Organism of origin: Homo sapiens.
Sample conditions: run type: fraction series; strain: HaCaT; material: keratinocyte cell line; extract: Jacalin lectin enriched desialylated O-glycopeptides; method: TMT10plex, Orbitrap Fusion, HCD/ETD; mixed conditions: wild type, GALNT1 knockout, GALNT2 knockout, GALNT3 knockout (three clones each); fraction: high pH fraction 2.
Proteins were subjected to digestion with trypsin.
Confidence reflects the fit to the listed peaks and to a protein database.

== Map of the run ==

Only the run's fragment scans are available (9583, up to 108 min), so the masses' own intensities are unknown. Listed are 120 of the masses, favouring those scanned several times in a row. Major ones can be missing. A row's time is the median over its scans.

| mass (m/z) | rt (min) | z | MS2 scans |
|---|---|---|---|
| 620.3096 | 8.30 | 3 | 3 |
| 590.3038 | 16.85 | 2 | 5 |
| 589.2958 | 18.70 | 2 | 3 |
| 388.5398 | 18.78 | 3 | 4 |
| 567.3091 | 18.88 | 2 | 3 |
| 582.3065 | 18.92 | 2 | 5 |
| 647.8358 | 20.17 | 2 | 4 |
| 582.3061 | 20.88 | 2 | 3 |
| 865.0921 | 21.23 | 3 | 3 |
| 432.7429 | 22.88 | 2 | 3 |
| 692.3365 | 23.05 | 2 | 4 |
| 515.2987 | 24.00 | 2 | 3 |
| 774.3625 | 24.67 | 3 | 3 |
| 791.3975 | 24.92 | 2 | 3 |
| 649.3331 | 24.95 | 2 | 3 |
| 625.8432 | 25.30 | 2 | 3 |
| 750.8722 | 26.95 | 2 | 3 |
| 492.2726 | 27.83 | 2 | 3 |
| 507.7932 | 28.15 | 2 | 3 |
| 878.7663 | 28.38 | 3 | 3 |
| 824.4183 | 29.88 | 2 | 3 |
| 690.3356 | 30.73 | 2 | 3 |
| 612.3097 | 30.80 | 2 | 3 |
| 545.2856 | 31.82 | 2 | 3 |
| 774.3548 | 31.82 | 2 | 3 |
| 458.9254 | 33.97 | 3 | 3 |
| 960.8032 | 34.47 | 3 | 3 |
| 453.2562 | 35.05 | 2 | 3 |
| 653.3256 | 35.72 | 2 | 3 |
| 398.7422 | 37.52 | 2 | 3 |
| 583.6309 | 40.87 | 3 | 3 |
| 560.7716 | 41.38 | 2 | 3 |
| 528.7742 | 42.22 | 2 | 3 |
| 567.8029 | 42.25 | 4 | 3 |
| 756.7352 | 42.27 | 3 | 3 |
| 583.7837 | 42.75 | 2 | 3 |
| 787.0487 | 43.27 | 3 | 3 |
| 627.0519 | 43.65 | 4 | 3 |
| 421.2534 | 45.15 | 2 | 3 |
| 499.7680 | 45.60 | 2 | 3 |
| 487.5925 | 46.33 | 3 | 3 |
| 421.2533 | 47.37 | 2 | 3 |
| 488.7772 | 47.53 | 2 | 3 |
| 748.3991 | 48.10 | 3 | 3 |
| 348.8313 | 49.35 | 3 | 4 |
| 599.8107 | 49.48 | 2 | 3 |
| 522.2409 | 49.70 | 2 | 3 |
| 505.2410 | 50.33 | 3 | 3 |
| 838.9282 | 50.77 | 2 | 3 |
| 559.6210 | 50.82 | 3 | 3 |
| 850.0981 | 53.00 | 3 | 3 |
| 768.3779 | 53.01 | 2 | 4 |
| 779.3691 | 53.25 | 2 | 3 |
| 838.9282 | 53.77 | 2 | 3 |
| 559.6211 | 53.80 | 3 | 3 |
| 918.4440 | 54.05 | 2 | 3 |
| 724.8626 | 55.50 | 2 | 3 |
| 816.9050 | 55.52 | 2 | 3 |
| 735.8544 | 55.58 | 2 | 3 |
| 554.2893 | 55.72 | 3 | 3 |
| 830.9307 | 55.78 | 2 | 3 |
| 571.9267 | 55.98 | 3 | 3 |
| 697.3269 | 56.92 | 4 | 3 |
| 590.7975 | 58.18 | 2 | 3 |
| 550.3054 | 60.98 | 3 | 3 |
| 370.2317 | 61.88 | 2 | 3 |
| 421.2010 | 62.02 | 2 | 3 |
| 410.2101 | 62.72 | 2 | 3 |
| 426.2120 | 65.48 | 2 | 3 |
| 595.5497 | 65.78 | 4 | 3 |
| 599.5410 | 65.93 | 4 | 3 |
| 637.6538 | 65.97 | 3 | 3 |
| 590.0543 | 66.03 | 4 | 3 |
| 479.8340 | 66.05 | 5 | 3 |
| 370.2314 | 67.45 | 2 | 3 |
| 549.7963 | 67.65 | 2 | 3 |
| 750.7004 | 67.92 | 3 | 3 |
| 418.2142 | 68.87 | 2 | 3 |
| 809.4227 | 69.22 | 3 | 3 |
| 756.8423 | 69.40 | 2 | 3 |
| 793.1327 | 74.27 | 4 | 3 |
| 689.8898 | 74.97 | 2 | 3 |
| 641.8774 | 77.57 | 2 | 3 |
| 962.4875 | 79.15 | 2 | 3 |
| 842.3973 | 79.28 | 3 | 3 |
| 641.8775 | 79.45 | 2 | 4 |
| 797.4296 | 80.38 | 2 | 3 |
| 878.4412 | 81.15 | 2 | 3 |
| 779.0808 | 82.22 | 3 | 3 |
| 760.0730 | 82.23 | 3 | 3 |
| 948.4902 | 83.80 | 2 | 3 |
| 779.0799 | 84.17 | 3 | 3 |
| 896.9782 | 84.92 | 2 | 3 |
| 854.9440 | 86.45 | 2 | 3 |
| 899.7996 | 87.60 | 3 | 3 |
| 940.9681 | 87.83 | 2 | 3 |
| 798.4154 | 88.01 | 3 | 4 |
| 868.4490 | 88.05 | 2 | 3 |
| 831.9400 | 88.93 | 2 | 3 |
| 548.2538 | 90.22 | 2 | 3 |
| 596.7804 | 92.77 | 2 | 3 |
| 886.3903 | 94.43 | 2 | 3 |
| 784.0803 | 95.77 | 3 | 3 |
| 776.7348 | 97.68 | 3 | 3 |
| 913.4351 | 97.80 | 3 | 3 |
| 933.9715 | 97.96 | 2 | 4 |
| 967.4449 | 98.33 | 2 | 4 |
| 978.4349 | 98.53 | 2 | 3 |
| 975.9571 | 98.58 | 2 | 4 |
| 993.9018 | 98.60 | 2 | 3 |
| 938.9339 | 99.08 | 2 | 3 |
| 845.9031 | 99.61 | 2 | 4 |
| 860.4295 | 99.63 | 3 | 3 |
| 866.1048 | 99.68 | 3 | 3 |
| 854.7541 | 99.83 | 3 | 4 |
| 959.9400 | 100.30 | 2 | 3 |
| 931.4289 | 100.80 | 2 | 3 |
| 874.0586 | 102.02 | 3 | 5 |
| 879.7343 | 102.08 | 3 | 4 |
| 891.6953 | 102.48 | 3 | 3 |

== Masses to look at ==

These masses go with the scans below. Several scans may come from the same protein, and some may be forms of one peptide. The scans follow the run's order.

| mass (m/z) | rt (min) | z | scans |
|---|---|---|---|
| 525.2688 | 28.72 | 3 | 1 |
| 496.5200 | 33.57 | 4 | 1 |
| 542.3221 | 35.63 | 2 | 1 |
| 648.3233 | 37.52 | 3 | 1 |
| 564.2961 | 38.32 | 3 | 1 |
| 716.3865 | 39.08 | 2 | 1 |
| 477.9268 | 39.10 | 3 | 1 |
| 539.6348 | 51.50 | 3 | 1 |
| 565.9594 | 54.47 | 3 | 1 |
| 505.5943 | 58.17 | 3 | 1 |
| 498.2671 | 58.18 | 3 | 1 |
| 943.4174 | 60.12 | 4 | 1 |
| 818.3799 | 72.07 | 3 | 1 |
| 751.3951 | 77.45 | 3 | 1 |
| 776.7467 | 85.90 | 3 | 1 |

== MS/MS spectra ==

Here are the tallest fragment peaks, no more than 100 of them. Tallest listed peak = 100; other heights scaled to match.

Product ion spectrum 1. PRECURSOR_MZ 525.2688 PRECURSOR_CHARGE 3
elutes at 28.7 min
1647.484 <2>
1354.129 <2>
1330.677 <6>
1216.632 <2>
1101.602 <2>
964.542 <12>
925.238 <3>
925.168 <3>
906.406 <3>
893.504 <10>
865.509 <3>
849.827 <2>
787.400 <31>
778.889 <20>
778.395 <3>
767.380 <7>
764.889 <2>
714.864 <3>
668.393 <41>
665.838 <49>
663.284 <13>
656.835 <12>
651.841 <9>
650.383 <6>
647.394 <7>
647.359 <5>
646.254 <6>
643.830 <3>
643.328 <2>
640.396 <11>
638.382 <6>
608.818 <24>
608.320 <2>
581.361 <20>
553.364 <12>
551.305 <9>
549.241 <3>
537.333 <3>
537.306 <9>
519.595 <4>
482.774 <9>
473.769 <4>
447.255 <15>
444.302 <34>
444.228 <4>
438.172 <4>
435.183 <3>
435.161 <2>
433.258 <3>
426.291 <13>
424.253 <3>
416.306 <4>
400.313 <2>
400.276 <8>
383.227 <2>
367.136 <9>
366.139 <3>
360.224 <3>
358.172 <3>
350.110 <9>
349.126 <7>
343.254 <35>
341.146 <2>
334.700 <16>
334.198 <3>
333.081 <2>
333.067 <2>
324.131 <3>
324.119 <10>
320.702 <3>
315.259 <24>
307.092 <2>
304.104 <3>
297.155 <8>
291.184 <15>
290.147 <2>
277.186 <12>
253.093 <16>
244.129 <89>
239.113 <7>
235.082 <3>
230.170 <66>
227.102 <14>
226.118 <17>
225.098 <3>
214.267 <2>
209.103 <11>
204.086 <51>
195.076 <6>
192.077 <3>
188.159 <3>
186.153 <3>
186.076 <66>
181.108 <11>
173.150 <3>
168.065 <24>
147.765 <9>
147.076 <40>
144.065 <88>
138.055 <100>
Suggested sequence: (tmt)-ITHSPQAHDNPQ
Confidence in the match: near certain, 99%
Source protein: Ephrin-A1 (EFNA1, P20827)
Matched peaks:
y1: 147.08
internal AH-CO: 181.11
internal AH: 209.10
internal HS: 225.10
y2-H2O: 226.12
y2-NH3: 227.10
tag ion: 230.17
internal TH: 239.11
y2: 244.13
internal HD: 253.09
b3²⁺: 291.18
internal PQA: 297.16
a1: 315.26
internal AHD: 324.13
b4²⁺: 334.70
b1: 343.25
y3: 358.17
internal HDN: 367.14
b5²⁺: 383.23
a2: 416.31
b2-H2O: 426.29
internal AHDN: 438.17
b2: 444.30
b6²⁺: 447.26
b7-H2O²⁺: 473.77
b7²⁺: 482.77
precursor-NH3³⁺: 519.60
internal PQAHD: 549.24
b8²⁺: 551.31
a3: 553.36
b3: 581.36
b9²⁺: 608.82
a4: 640.40
b4-H2O: 650.38
b10-H2O²⁺: 656.84
y6-H2O: 663.28
b10²⁺: 665.84
b4: 668.39
precursor²⁺: 787.40
a6: 865.51
b6: 893.50
y8: 906.41
b7: 964.54
b8: 1101.60
b9: 1216.63
b10: 1330.68

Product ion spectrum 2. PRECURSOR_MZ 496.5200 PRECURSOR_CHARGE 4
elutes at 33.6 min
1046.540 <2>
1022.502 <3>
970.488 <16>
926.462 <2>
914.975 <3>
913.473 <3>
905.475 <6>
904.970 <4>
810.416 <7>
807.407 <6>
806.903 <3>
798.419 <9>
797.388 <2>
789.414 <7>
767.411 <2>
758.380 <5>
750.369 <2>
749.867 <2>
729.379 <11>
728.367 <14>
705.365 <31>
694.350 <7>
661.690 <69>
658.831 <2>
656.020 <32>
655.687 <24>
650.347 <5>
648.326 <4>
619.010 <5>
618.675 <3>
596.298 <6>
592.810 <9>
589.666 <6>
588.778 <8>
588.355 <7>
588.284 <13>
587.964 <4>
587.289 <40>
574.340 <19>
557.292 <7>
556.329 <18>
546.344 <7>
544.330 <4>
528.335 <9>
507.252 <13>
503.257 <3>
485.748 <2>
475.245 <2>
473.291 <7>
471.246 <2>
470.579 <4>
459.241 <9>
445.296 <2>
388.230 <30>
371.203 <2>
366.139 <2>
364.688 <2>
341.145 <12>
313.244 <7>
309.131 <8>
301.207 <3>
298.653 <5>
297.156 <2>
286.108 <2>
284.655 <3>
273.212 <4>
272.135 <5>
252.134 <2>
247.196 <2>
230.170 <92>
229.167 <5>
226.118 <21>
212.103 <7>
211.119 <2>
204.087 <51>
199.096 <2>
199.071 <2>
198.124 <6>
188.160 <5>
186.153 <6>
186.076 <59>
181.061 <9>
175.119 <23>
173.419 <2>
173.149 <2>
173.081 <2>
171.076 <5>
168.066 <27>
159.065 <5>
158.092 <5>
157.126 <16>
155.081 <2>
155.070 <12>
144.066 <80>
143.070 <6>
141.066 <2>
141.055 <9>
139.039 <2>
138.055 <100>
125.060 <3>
Suggested sequence: ESK(tmt)PQAGTARPQDVNR
Confidence in the match: near certain, 99%
Source protein: Insulin-like growth factor-binding protein 6 (IGFBP6, P24592)
Matched peaks:
y1-NH3: 158.09
y1: 175.12
b2-H2O: 199.07
tag ion: 230.17
y4²⁺: 252.13
y2-NH3: 272.14
y6²⁺: 364.69
y3-NH3: 371.20
y3: 388.23
y13³⁺: 470.58
y4: 503.26
a3: 546.34
b3-H2O: 556.33
y10²⁺: 557.29
b3: 574.34
y14³⁺: 589.67
y11²⁺: 592.81
y15³⁺: 618.68
y15³⁺ 13C: 619.01
y12-NH3²⁺: 648.33
precursor³⁺: 661.69
y13²⁺: 705.37
y6: 728.37
b13-H2O²⁺: 789.41
b13²⁺: 798.42
b15²⁺: 904.97
b15²⁺ 13C: 905.48

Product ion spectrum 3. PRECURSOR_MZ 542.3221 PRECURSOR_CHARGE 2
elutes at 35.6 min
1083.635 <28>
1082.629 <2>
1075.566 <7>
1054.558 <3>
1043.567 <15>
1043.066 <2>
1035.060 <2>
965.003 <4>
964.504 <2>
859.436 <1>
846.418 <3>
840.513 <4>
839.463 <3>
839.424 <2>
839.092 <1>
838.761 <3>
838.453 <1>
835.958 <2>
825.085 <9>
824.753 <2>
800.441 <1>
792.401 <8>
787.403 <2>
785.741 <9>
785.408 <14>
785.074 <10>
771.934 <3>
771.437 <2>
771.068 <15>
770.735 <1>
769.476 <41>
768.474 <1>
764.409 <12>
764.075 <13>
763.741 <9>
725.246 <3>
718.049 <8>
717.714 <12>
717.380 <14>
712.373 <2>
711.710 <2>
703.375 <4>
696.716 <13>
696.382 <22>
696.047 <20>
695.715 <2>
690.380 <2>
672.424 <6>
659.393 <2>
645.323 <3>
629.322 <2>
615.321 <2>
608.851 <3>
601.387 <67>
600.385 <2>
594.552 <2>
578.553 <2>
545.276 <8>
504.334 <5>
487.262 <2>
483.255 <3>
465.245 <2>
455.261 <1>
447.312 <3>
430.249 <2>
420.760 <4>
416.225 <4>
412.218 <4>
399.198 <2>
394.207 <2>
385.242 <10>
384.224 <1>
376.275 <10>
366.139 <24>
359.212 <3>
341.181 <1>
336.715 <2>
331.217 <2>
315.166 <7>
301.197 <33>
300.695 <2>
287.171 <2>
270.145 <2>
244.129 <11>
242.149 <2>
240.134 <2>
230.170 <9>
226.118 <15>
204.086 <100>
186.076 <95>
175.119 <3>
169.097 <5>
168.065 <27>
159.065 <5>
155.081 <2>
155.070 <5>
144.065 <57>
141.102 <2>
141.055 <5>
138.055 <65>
Suggested sequence: GSVAPAPGAK(tmt)
Confidence in the match: near certain, 99%
Source protein: Xyloside xylosyltransferase 1 (XXYLT1, Q8NBI6)
Matched peaks:
b3-H2O: 226.12
tag ion: 230.17
b3: 244.13
a4: 287.17
b4: 315.17
y5²⁺: 336.72
y1: 376.28
a5: 384.22
y6²⁺: 385.24
b5-H2O: 394.21
b5: 412.22
y7²⁺: 420.76
y2: 447.31
a6: 455.26
b6-H2O: 465.25
b6: 483.26
y3: 504.33
y4: 601.39
y5: 672.42
y6: 769.48
y7: 840.51
precursor: 1083.64

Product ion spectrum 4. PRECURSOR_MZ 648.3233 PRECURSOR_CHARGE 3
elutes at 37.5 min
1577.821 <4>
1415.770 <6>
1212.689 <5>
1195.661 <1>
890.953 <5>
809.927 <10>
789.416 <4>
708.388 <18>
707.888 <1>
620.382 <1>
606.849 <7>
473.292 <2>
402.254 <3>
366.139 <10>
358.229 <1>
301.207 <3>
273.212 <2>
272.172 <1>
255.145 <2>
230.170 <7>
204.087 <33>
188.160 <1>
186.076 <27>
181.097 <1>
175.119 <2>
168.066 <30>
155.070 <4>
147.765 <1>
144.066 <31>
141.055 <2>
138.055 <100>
Suggested sequence: (tmt)-ATAPTAQAPR + O-linked sugar of composition HexNAc2Hex2 (+730.264 Da) (site open)
Confidence in the match: very likely, 90%
Source protein: Multiple epidermal growth factor-like domains protein 9 (MEGF9, Q9H1U4)
Matched peaks:
oxonium HexNAc fragment: 138.06
oxonium HexNAc fragment: 144.07
oxonium HexNAc-2H2O: 168.07
y1: 175.12
oxonium HexNAc-H2O: 186.08
oxonium HexNAc: 204.09
tag ion: 230.17
y2-NH3: 255.15
y2: 272.17
a1: 273.21
b1: 301.21
oxonium HexHexNAc: 366.14
b2: 402.25
b3: 473.29
Y0²⁺: 606.85
Y1²⁺: 708.39
Y0: 1212.69
Y1: 1415.77

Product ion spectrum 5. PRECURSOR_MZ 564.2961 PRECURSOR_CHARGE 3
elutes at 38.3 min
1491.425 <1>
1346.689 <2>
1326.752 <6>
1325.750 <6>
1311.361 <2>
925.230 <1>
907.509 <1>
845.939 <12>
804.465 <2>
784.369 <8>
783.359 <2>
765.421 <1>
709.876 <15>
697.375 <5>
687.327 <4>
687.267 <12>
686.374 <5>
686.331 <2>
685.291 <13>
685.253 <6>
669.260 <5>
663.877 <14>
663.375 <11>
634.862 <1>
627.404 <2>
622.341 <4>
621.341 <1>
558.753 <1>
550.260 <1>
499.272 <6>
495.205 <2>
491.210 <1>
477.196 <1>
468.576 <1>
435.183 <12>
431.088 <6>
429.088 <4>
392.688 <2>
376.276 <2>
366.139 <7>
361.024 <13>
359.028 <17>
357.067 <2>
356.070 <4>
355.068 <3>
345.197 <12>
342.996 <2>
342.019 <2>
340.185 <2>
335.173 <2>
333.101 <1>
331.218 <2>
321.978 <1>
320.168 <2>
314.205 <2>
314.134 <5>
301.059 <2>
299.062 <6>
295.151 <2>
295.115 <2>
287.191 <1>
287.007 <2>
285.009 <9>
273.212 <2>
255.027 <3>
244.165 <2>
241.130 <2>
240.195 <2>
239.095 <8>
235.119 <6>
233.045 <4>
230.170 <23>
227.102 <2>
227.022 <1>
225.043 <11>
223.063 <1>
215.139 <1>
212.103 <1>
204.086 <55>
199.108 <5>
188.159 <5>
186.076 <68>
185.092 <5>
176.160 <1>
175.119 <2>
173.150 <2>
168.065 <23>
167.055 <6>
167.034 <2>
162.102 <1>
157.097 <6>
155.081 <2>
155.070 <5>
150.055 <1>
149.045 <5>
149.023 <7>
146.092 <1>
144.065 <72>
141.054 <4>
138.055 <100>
Suggested sequence: (tmt)-DPGPTPIPHNSSSR
Confidence in the match: toss-up, 50%
Source protein: Battenin (CLN3, Q13286), if the peptide is right
Matched peaks:
y1: 175.12
tag ion: 230.17
b1: 345.20
y7²⁺: 392.69
b3: 499.27
y5: 550.26
y6: 687.33
b5: 697.38
y7: 784.37
precursor²⁺: 845.94
b7: 907.51
y13: 1346.69

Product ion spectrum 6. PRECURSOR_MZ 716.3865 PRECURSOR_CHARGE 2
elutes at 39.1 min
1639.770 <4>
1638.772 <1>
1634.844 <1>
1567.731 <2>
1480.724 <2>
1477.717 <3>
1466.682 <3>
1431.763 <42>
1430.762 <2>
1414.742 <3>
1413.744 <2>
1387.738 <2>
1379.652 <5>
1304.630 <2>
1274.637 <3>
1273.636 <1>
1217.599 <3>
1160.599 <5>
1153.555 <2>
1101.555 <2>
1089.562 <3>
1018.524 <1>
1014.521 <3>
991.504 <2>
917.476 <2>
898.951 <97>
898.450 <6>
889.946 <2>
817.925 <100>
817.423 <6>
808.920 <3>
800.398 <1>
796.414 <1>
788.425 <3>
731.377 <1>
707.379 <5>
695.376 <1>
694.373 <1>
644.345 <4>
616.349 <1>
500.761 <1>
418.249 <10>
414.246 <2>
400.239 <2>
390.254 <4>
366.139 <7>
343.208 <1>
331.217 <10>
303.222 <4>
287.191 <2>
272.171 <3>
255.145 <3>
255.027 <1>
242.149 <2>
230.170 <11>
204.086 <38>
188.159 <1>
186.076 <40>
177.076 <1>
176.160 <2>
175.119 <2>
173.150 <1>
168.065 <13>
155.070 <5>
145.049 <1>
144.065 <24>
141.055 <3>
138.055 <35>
Suggested sequence: (tmt)-TSPESSVTAAPR
Confidence in the match: very likely, 90%
Source protein: Protein FAM3A (FAM3A, P98173)
Matched peaks:
y1: 175.12
tag ion: 230.17
y2-NH3: 255.15
y2: 272.17
a1: 303.22
b1: 331.22
y3: 343.21
a2: 390.25
b2-H2O: 400.24
y4: 414.25
b2: 418.25
a4: 616.35
b4: 644.35
precursor-H2O²⁺: 707.38
b5: 731.38
y8: 788.43
b6-H2O: 800.40
b7: 917.48
y10: 1014.52
b8: 1018.52
b9: 1089.56
y11: 1101.56
b10: 1160.60
precursor: 1431.76

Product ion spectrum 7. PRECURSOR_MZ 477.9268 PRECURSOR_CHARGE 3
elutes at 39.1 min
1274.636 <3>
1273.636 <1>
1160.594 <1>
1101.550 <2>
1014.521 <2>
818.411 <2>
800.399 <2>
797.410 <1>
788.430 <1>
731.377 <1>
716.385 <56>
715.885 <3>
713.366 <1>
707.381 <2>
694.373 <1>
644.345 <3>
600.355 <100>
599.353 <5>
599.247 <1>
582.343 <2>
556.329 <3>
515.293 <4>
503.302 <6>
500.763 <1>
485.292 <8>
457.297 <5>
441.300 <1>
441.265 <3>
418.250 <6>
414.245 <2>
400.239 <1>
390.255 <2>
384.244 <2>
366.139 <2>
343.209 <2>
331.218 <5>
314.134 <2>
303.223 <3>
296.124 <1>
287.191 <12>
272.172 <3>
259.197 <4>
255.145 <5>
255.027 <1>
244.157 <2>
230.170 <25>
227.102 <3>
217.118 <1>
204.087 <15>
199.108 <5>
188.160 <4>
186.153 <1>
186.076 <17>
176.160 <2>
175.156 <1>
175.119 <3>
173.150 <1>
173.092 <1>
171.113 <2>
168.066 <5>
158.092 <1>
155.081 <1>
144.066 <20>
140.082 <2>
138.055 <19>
Same neutral mass as scan 6, at another charge and at about the same time. Recurring here: scan 6's b10, y1, y2, y3, y4, y8, y10 and y11.
Suggested sequence: (tmt)-TSPESSVTAAPR
Confidence in the match: very likely, 90%
Source protein: Protein FAM3A (FAM3A, P98173)
Matched peaks:
y1-NH3: 158.09
y1: 175.12
tag ion: 230.17
y2-NH3: 255.15
y2: 272.17
a1: 303.22
b1: 331.22
y3: 343.21
a2: 390.26
b2-H2O: 400.24
y4: 414.25
b2: 418.25
b4: 644.35
b5-H2O: 713.37
precursor²⁺: 716.39
b5: 731.38
y8: 788.43
b6-H2O: 800.40
b6: 818.41
y10: 1014.52
y11: 1101.55
b10: 1160.59

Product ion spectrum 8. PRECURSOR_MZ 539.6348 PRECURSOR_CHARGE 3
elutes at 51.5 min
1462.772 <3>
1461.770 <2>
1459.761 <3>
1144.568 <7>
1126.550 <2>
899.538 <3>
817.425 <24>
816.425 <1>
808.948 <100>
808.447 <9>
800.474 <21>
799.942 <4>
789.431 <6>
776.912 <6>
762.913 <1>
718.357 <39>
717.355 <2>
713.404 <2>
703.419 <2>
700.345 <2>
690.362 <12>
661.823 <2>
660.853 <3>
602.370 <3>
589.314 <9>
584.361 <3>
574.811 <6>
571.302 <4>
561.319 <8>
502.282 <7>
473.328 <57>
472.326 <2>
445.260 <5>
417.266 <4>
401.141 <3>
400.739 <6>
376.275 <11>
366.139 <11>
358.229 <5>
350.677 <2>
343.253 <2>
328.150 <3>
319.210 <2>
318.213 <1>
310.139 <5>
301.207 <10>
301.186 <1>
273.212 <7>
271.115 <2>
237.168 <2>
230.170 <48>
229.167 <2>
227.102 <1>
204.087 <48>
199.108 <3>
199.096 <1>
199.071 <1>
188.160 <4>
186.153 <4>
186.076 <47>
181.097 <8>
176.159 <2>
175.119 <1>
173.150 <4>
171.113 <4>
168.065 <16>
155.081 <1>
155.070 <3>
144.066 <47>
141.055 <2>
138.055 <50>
Suggested sequence: (tmt)-AGSGSQ(deam)VPTEPK(tmt)
Confidence in the match: near certain, 99%
Source protein: Syndecan-4 (SDC4, P31431)
Matched peaks:
tag ion: 230.17
y2²⁺: 237.17
a1: 273.21
b1: 301.21
internal PTE-H2O: 310.14
internal PTE: 328.15
b2: 358.23
y1: 376.28
y5²⁺: 400.74
a3: 417.27
b3: 445.26
y2: 473.33
b4: 502.28
a5: 561.32
b5-H2O: 571.30
y3-H2O: 584.36
b5: 589.31
y3: 602.37
a6: 690.36
b6-H2O: 700.35
y4: 703.42
b6: 718.36
a7: 789.43
y5: 800.47
precursor²⁺: 808.95
b7: 817.43
y6: 899.54
b10-H2O: 1126.55
b10: 1144.57

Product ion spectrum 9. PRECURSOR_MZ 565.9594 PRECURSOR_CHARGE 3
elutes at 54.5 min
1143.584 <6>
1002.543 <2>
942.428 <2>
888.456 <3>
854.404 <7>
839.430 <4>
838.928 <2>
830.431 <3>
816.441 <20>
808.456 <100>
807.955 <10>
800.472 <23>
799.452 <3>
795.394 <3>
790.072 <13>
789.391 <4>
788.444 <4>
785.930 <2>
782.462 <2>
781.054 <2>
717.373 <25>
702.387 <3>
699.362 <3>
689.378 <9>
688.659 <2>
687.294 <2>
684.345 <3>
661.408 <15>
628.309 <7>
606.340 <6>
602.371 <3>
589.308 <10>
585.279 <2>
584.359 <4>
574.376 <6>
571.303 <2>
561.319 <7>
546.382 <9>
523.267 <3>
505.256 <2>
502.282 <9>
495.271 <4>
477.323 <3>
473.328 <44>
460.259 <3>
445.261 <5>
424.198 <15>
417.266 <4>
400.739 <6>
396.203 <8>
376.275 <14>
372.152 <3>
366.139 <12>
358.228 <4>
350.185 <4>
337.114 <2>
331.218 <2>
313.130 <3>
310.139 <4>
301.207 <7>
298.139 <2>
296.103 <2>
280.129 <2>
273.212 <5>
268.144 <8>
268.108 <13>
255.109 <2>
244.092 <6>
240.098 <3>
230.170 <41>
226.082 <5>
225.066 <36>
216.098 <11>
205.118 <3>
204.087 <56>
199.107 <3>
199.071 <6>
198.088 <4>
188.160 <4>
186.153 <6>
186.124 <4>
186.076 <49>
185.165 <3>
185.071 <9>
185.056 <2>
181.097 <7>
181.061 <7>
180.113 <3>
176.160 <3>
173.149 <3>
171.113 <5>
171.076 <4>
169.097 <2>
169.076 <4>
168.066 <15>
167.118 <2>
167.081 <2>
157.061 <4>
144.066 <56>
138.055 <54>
Compared with scan 8, the neutral mass is about 78.97 Da heavier. Shared peaks include that scan's b1, b2, b3, b4, y1, y2 and y3.
Suggested sequence: (tmt)-AGSGSQVPT(ph)EPK(tmt)
Confidence in the match: likely, 75%
Also possible: (tmt)-AGSGS(ph)QVPTEPK(tmt) - long shot, 10%
Source protein: Syndecan-4 (SDC4, P31431)
Matched peaks (first sequence):
tag ion: 230.17
a1: 273.21
b1: 301.21
b2: 358.23
y1: 376.28
a3: 417.27
b3: 445.26
y2: 473.33
b4: 502.28
b5-H2O: 571.30
y3-H2O: 584.36
y3: 602.37
a6: 689.38
b6-H2O: 699.36
b6: 717.37
y5-H3PO4: 782.46
a7: 788.44
b7: 816.44

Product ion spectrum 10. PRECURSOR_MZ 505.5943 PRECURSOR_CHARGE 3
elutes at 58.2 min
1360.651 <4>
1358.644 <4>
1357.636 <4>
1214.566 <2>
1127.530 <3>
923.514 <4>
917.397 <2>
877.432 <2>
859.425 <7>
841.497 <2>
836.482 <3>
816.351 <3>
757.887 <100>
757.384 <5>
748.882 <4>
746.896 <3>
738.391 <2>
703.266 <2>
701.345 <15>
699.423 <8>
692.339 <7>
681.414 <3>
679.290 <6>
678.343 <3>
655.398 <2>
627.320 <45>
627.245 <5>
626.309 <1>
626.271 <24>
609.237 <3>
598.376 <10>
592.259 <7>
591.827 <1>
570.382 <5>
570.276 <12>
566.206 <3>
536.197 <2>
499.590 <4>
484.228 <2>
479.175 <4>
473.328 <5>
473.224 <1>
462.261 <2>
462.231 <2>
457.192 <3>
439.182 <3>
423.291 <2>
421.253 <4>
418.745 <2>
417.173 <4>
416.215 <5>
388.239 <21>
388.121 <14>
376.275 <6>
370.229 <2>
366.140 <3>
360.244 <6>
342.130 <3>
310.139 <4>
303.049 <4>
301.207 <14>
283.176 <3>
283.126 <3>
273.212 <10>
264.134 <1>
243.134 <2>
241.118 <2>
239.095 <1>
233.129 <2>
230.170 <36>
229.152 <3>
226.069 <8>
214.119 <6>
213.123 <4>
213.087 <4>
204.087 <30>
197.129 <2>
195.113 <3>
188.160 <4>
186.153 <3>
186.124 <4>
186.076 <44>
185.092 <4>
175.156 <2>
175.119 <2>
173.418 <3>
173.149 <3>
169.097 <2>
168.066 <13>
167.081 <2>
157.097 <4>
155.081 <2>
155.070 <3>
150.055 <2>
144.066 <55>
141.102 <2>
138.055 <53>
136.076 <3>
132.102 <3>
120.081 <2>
Suggested sequence: (tmt)-ASPLTHSPPDEL with a sodium ion in place of a proton (+21.982 Da) (unlocalised)
Confidence in the match: very likely, 90%
Source protein: Protein canopy homolog 3 (CNPY3, Q9BT09)
Matched peaks:
y1: 132.10
tag ion: 230.17
a1: 273.21
y2: 283.13
b1: 301.21
a2: 360.24
b2-H2O: 370.23
b2: 388.24
b6²⁺: 418.75
b7²⁺: 462.26
precursor-H2O³⁺: 499.59
a4: 570.38
y5: 592.26
b4: 598.38
y6: 679.29
b5-H2O: 681.41
b11²⁺: 692.34
b5: 699.42
precursor²⁺: 757.89
y7: 816.35
b6: 836.48
y8: 917.40
b7: 923.51
y10: 1127.53
y11: 1214.57

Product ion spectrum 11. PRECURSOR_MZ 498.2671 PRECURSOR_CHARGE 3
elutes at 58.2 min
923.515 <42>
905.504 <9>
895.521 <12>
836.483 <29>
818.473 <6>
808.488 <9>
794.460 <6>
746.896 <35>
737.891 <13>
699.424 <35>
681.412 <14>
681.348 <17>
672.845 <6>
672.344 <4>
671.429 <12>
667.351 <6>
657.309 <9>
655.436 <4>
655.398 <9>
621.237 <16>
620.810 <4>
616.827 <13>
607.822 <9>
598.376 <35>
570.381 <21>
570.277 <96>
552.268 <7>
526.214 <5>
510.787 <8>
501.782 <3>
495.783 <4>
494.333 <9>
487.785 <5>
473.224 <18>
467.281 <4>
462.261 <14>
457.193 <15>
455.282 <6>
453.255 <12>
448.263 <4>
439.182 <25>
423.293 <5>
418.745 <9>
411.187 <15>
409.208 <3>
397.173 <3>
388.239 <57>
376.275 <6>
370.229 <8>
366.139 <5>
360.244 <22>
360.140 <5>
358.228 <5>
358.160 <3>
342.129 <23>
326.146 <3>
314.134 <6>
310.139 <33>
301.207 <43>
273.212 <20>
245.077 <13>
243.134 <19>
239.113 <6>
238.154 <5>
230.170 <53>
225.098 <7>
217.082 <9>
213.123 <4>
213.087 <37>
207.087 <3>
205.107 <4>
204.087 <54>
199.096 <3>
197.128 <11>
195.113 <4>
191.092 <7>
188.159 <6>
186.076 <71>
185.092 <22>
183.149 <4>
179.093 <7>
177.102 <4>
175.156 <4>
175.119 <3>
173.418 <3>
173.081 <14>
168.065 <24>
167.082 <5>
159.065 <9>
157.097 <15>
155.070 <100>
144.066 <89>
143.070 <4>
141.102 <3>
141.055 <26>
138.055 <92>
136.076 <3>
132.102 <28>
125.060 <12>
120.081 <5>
Relative to scan 10, this peptide measures about 21.98 Da lighter. The peaks in common include scan 10's b2, b4, b5, b6, b6²⁺, b7, b7²⁺ and y1. Moved by the same mass, divided by the ion's charge: that scan's b11²⁺ to 681.35, y5 to 570.28, y6 to 657.31.
Suggested sequence: (tmt)-ASPLTHSPPDEL
Confidence in the match: near certain, 99%
Source protein: Protein canopy homolog 3 (CNPY3, Q9BT09)
Matched peaks:
y1: 132.10
tag ion: 230.17
y2-H2O: 243.13
a1: 273.21
b1: 301.21
internal PPD: 310.14
internal THS: 326.15
internal PDE: 342.13
y3-H2O: 358.16
a2: 360.24
b2-H2O: 370.23
b2: 388.24
internal SPPD: 397.17
b6²⁺: 418.75
internal PPDE: 439.18
b7-H2O²⁺: 453.26
b7²⁺: 462.26
b3-H2O: 467.28
y4: 473.22
b8-H2O²⁺: 501.78
b8²⁺: 510.79
y5-H2O: 552.27
y5: 570.28
a4: 570.38
b4: 598.38
b10-H2O²⁺: 607.82
b10²⁺: 616.83
y6: 657.31
a5: 671.43
b11-H2O²⁺: 672.34
b11-H2O²⁺ 13C: 672.85
b11²⁺: 681.35
b5-H2O: 681.41
b5: 699.42
precursor²⁺: 746.90
a6: 808.49
b6-H2O: 818.47
b6: 836.48
a7: 895.52
b7-H2O: 905.50
b7: 923.52

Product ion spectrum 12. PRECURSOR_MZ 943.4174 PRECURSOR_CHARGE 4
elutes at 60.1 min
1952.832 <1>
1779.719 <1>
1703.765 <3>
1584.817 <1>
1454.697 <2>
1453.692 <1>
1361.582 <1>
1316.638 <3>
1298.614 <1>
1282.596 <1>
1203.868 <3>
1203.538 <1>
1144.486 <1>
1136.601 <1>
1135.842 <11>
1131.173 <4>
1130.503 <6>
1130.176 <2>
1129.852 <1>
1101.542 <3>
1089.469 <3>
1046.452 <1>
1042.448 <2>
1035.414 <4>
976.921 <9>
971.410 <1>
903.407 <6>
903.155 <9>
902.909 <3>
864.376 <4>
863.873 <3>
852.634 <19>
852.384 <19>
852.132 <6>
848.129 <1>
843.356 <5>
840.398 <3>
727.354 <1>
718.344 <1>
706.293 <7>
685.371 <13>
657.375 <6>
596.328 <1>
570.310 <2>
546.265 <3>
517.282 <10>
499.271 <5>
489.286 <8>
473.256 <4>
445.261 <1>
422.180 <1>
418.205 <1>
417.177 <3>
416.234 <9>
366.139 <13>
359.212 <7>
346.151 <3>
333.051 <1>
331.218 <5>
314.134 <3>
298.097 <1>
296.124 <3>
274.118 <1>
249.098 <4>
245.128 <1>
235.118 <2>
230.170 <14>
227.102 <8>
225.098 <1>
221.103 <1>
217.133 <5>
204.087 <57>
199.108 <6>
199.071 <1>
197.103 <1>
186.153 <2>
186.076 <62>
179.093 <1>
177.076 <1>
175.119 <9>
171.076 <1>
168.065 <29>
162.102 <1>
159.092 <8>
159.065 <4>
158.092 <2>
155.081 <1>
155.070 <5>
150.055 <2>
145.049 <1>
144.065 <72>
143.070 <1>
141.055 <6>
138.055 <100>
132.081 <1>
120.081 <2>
Suggested sequence: (tmt)-EGTPAPFGDQSHPEPESWNAAQHC(cam)QQDR plus O-linked sugar of composition HexNAc1Hex1 (+365.132 Da), site not determined
Confidence in the match: very likely, 90%
Source protein: Extracellular matrix protein 1 (ECM1, Q16610)
Matched peaks:
Imm-F: 120.08
oxonium HexNAc fragment: 138.06
oxonium HexNAc fragment: 144.07
y1-NH3: 158.09
Imm-W: 159.09
oxonium HexNAc-2H2O: 168.07
y1: 175.12
oxonium HexNAc-H2O: 186.08
internal SH-CO: 197.10
internal TP: 199.11
oxonium HexNAc: 204.09
internal PF-CO: 217.13
internal SH: 225.10
internal PE: 227.10
tag ion: 230.17
internal HP: 235.12
internal PF: 245.13
internal SW: 274.12
internal PES-H2O: 296.12
internal HC(cam): 298.10
internal PES: 314.13
a1: 331.22
b1: 359.21
oxonium HexHexNAc: 366.14
b2: 416.23
internal PFGD: 417.18
y3: 418.21
y6²⁺: 422.18
a3: 489.29
b3-H2O: 499.27
b3: 517.28
y4: 546.27
b4-H2O: 596.33
a5: 657.38
b5: 685.37
y5: 706.29
b12-H2O²⁺: 718.34
b12²⁺: 727.35
b14²⁺: 840.40
y6: 843.36
Y0⁴⁺: 852.13
Y0⁴⁺ 13C: 852.38
Y0⁴⁺ 13C2: 852.63
y14²⁺: 863.87
y14²⁺ 13C: 864.38
Y1⁴⁺: 902.91
Y1⁴⁺ 13C: 903.16
Y1⁴⁺ 13C2: 903.41
y7: 971.41
y16²⁺: 976.92
y8: 1042.45
b9: 1101.54
Y0³⁺: 1135.84
y19-NH3²⁺: 1144.49
Y1³⁺: 1203.54
Y1³⁺ 13C: 1203.87
b11-H2O: 1298.61
b11: 1316.64
b12: 1453.69
b12 13C: 1454.70
y16: 1952.83

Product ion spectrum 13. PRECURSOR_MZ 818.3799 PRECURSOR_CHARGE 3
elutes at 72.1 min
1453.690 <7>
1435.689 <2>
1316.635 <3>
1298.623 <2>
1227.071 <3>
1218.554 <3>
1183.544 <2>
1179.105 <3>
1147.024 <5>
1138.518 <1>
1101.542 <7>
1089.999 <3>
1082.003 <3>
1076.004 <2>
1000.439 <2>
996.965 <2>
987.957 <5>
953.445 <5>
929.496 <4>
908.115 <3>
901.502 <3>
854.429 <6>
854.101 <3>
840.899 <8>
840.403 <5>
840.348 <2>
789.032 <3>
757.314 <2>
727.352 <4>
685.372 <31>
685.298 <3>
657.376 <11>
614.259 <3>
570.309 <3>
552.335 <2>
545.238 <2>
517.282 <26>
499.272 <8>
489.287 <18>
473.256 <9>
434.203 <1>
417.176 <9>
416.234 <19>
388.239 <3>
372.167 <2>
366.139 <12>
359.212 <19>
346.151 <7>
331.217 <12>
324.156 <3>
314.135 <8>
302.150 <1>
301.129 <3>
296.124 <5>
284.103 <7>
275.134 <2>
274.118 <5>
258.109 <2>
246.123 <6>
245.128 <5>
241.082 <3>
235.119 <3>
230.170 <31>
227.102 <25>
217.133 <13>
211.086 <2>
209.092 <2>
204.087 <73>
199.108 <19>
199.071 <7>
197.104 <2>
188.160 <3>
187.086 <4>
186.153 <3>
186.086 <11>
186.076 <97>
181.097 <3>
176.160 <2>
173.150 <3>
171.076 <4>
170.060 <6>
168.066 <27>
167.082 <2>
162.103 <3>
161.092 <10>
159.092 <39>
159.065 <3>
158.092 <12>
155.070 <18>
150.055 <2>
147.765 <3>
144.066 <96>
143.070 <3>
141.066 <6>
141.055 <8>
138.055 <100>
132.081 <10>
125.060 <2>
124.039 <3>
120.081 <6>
Suggested sequence: (tmt)-EGTPAPFGDQSHPEPESWNAA
Confidence in the match: near certain, 99%
Source protein: Extracellular matrix protein 1 (ECM1, Q16610)
Matched peaks:
Imm-F: 120.08
Imm-W: 159.09
y2: 161.09
tag ion: 230.17
y3-NH3: 258.11
y3: 275.13
internal PES-H2O: 296.12
internal PFG: 302.15
internal PES: 314.14
internal PEP: 324.16
a1: 331.22
b1: 359.21
internal WNA: 372.17
a2: 388.24
b2: 416.23
internal PFGD: 417.18
a3: 489.29
b3-H2O: 499.27
b3: 517.28
internal PFGDQ: 545.24
internal PESWN: 614.26
a5: 657.38
internal PESWNA: 685.30
b5: 685.37
b12²⁺: 727.35
y7-NH3: 757.31
b14²⁺: 840.40
b14²⁺ 13C: 840.90
a7: 901.50
b7: 929.50
b16²⁺: 953.45
b17-H2O²⁺: 987.96
b17²⁺: 996.97
y9: 1000.44
b18²⁺: 1090.00
b9: 1101.54
b19-NH3²⁺: 1138.52
b19²⁺: 1147.02
precursor²⁺: 1227.07
b11-H2O: 1298.62
b11: 1316.64
b12-H2O: 1435.69
b12: 1453.69

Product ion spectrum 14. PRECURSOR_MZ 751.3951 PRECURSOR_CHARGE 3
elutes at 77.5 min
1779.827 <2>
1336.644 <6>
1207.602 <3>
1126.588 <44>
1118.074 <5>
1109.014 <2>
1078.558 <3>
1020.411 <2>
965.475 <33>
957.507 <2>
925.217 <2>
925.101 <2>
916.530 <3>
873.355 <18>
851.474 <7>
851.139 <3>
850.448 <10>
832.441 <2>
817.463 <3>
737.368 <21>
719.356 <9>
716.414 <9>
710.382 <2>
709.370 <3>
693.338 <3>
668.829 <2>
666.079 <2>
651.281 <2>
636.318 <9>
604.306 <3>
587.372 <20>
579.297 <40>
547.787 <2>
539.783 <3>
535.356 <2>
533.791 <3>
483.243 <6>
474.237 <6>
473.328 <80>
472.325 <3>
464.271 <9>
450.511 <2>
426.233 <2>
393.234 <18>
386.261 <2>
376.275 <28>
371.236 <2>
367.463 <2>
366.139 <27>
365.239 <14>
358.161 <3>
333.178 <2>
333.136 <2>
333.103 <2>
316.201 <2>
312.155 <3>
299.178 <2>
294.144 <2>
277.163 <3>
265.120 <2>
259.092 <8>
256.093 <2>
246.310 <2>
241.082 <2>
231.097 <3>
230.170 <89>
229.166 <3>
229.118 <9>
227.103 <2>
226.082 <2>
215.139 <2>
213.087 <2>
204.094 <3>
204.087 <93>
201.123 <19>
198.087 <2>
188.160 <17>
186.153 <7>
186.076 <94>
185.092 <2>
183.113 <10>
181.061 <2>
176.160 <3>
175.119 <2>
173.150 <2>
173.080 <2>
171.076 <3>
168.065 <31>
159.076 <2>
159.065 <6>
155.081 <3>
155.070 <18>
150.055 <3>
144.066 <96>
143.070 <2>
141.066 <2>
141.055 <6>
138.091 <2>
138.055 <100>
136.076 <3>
Suggested sequence: (tmt)-YADGTIDIEEVTENPK(tmt)
Confidence in the match: near certain, 99%
Source protein: Insulin-like growth factor 1 receptor (IGF1R, P08069)
Matched peaks:
Imm-Y: 136.08
tag ion: 230.17
internal DIE: 358.16
a1: 365.24
y1: 376.28
b1: 393.23
b2: 464.27
y2: 473.33
b3: 579.30
y3: 587.37
b4: 636.32
a5: 709.37
y4: 716.41
b5-H2O: 719.36
b5: 737.37
y5: 817.46
b6-H2O: 832.44
b6: 850.45
y6: 916.53
b7: 965.48
b8: 1078.56
precursor²⁺: 1126.59
b9: 1207.60
b10: 1336.64

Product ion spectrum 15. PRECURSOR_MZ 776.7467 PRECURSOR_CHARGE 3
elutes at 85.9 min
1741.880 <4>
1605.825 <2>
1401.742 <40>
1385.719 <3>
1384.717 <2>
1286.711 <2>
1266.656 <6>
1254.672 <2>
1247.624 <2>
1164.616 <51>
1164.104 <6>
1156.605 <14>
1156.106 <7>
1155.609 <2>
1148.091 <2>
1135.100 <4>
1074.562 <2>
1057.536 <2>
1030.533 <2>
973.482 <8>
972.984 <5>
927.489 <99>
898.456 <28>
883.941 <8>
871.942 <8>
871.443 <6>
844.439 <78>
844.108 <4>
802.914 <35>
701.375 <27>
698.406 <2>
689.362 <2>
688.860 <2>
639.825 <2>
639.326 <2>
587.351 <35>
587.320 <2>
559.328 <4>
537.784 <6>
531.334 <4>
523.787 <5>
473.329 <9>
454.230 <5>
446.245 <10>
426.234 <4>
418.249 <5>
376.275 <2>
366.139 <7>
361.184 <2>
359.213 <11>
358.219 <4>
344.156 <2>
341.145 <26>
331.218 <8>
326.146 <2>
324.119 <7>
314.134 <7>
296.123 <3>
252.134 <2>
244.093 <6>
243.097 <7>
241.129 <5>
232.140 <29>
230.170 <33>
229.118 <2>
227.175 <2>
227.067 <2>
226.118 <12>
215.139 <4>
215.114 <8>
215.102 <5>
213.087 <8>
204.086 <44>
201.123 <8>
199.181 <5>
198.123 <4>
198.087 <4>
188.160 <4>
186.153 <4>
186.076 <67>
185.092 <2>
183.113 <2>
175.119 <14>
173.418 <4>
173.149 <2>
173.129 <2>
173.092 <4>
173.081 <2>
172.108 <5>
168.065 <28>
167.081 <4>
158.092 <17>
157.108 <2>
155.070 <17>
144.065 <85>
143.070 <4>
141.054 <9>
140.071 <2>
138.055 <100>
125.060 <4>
Suggested sequence: (tmt)-ESIRETEVIDPQDLLEGR
Confidence in the match: near certain, 99%
Source protein: Syndecan-4 (SDC4, P31431)
Matched peaks:
y1-H2O: 157.11
y1-NH3: 158.09
y1: 175.12
y2-NH3: 215.11
tag ion: 230.17
y2: 232.14
a1: 331.22
internal DPQ: 341.15
y3-NH3: 344.16
b4²⁺: 358.22
b1: 359.21
y3: 361.18
a2: 418.25
b2: 446.25
internal IDPQ: 454.23
a3: 531.33
b7²⁺: 537.78
b3: 559.33
b8²⁺: 587.32
y5: 587.35
b4-NH3: 698.41
b10²⁺: 701.38
b13²⁺: 871.44
b13²⁺ 13C: 871.94
y8: 927.49
b7-NH3: 1057.54
b7: 1074.56
y10: 1155.61
b8-NH3: 1156.61
precursor²⁺: 1164.62
y11: 1254.67
b9: 1286.71
b10-NH3: 1384.72
b10: 1401.74
b13: 1741.88

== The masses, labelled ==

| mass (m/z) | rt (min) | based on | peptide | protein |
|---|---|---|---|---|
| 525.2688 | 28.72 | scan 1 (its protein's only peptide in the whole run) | (tmt)-ITHSPQAHDNPQ | EFNA1 (rests on one peptide) |
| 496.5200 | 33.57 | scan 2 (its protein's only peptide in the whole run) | ESK(tmt)PQAGTARPQDVNR | IGFBP6 (rests on one peptide) |
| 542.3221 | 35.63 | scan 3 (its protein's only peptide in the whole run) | GSVAPAPGAK(tmt) | XXYLT1 (rests on one peptide) |
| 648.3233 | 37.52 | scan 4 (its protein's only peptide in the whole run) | (tmt)-ATAPTAQAPR + O-linked sugar of composition HexNAc2Hex2 (+730.264 Da) (site open) | MEGF9 (rests on one peptide) |
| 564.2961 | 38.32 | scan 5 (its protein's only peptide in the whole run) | (tmt)-DPGPTPIPHNSSSR (uncertain) | CLN3, if the peptide is right (rests on one peptide) |
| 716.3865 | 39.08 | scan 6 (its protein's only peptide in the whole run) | (tmt)-TSPESSVTAAPR | FAM3A (rests on one peptide) |
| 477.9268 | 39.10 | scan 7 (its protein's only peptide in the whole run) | (tmt)-TSPESSVTAAPR | FAM3A (rests on one peptide) |
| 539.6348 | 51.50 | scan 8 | (tmt)-AGSGSQ(deam)VPTEPK(tmt) | SDC4 |
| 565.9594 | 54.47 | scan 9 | (tmt)-AGSGSQVPT(ph)EPK(tmt) (site uncertain) | SDC4 |
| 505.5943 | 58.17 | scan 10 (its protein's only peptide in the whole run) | (tmt)-ASPLTHSPPDEL with a sodium ion in place of a proton (+21.982 Da); the site is not settled | CNPY3 (rests on one peptide) |
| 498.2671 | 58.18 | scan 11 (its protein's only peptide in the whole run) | (tmt)-ASPLTHSPPDEL | CNPY3 (rests on one peptide) |
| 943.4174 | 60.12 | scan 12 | (tmt)-EGTPAPFGDQSHPEPESWNAAQHC(cam)QQDR with O-linked sugar of composition HexNAc1Hex1 (+365.132 Da) (unlocalised) | ECM1 |
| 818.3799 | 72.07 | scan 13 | (tmt)-EGTPAPFGDQSHPEPESWNAA | ECM1 |
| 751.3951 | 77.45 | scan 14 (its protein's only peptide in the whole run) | (tmt)-YADGTIDIEEVTENPK(tmt) | IGF1R (rests on one peptide) |
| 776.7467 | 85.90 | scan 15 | (tmt)-ESIRETEVIDPQDLLEGR | SDC4 |

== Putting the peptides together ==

- Scans 8, 9 and 15: 2 peptides of Syndecan-4 (SDC4, P31431). These scans cover residues 19-36 and 93-104 of its 198 residues.
- Scans 12 and 13: 2 peptides of Extracellular matrix protein 1 (ECM1, Q16610). These scans cover residues 128-155 of its 540 residues.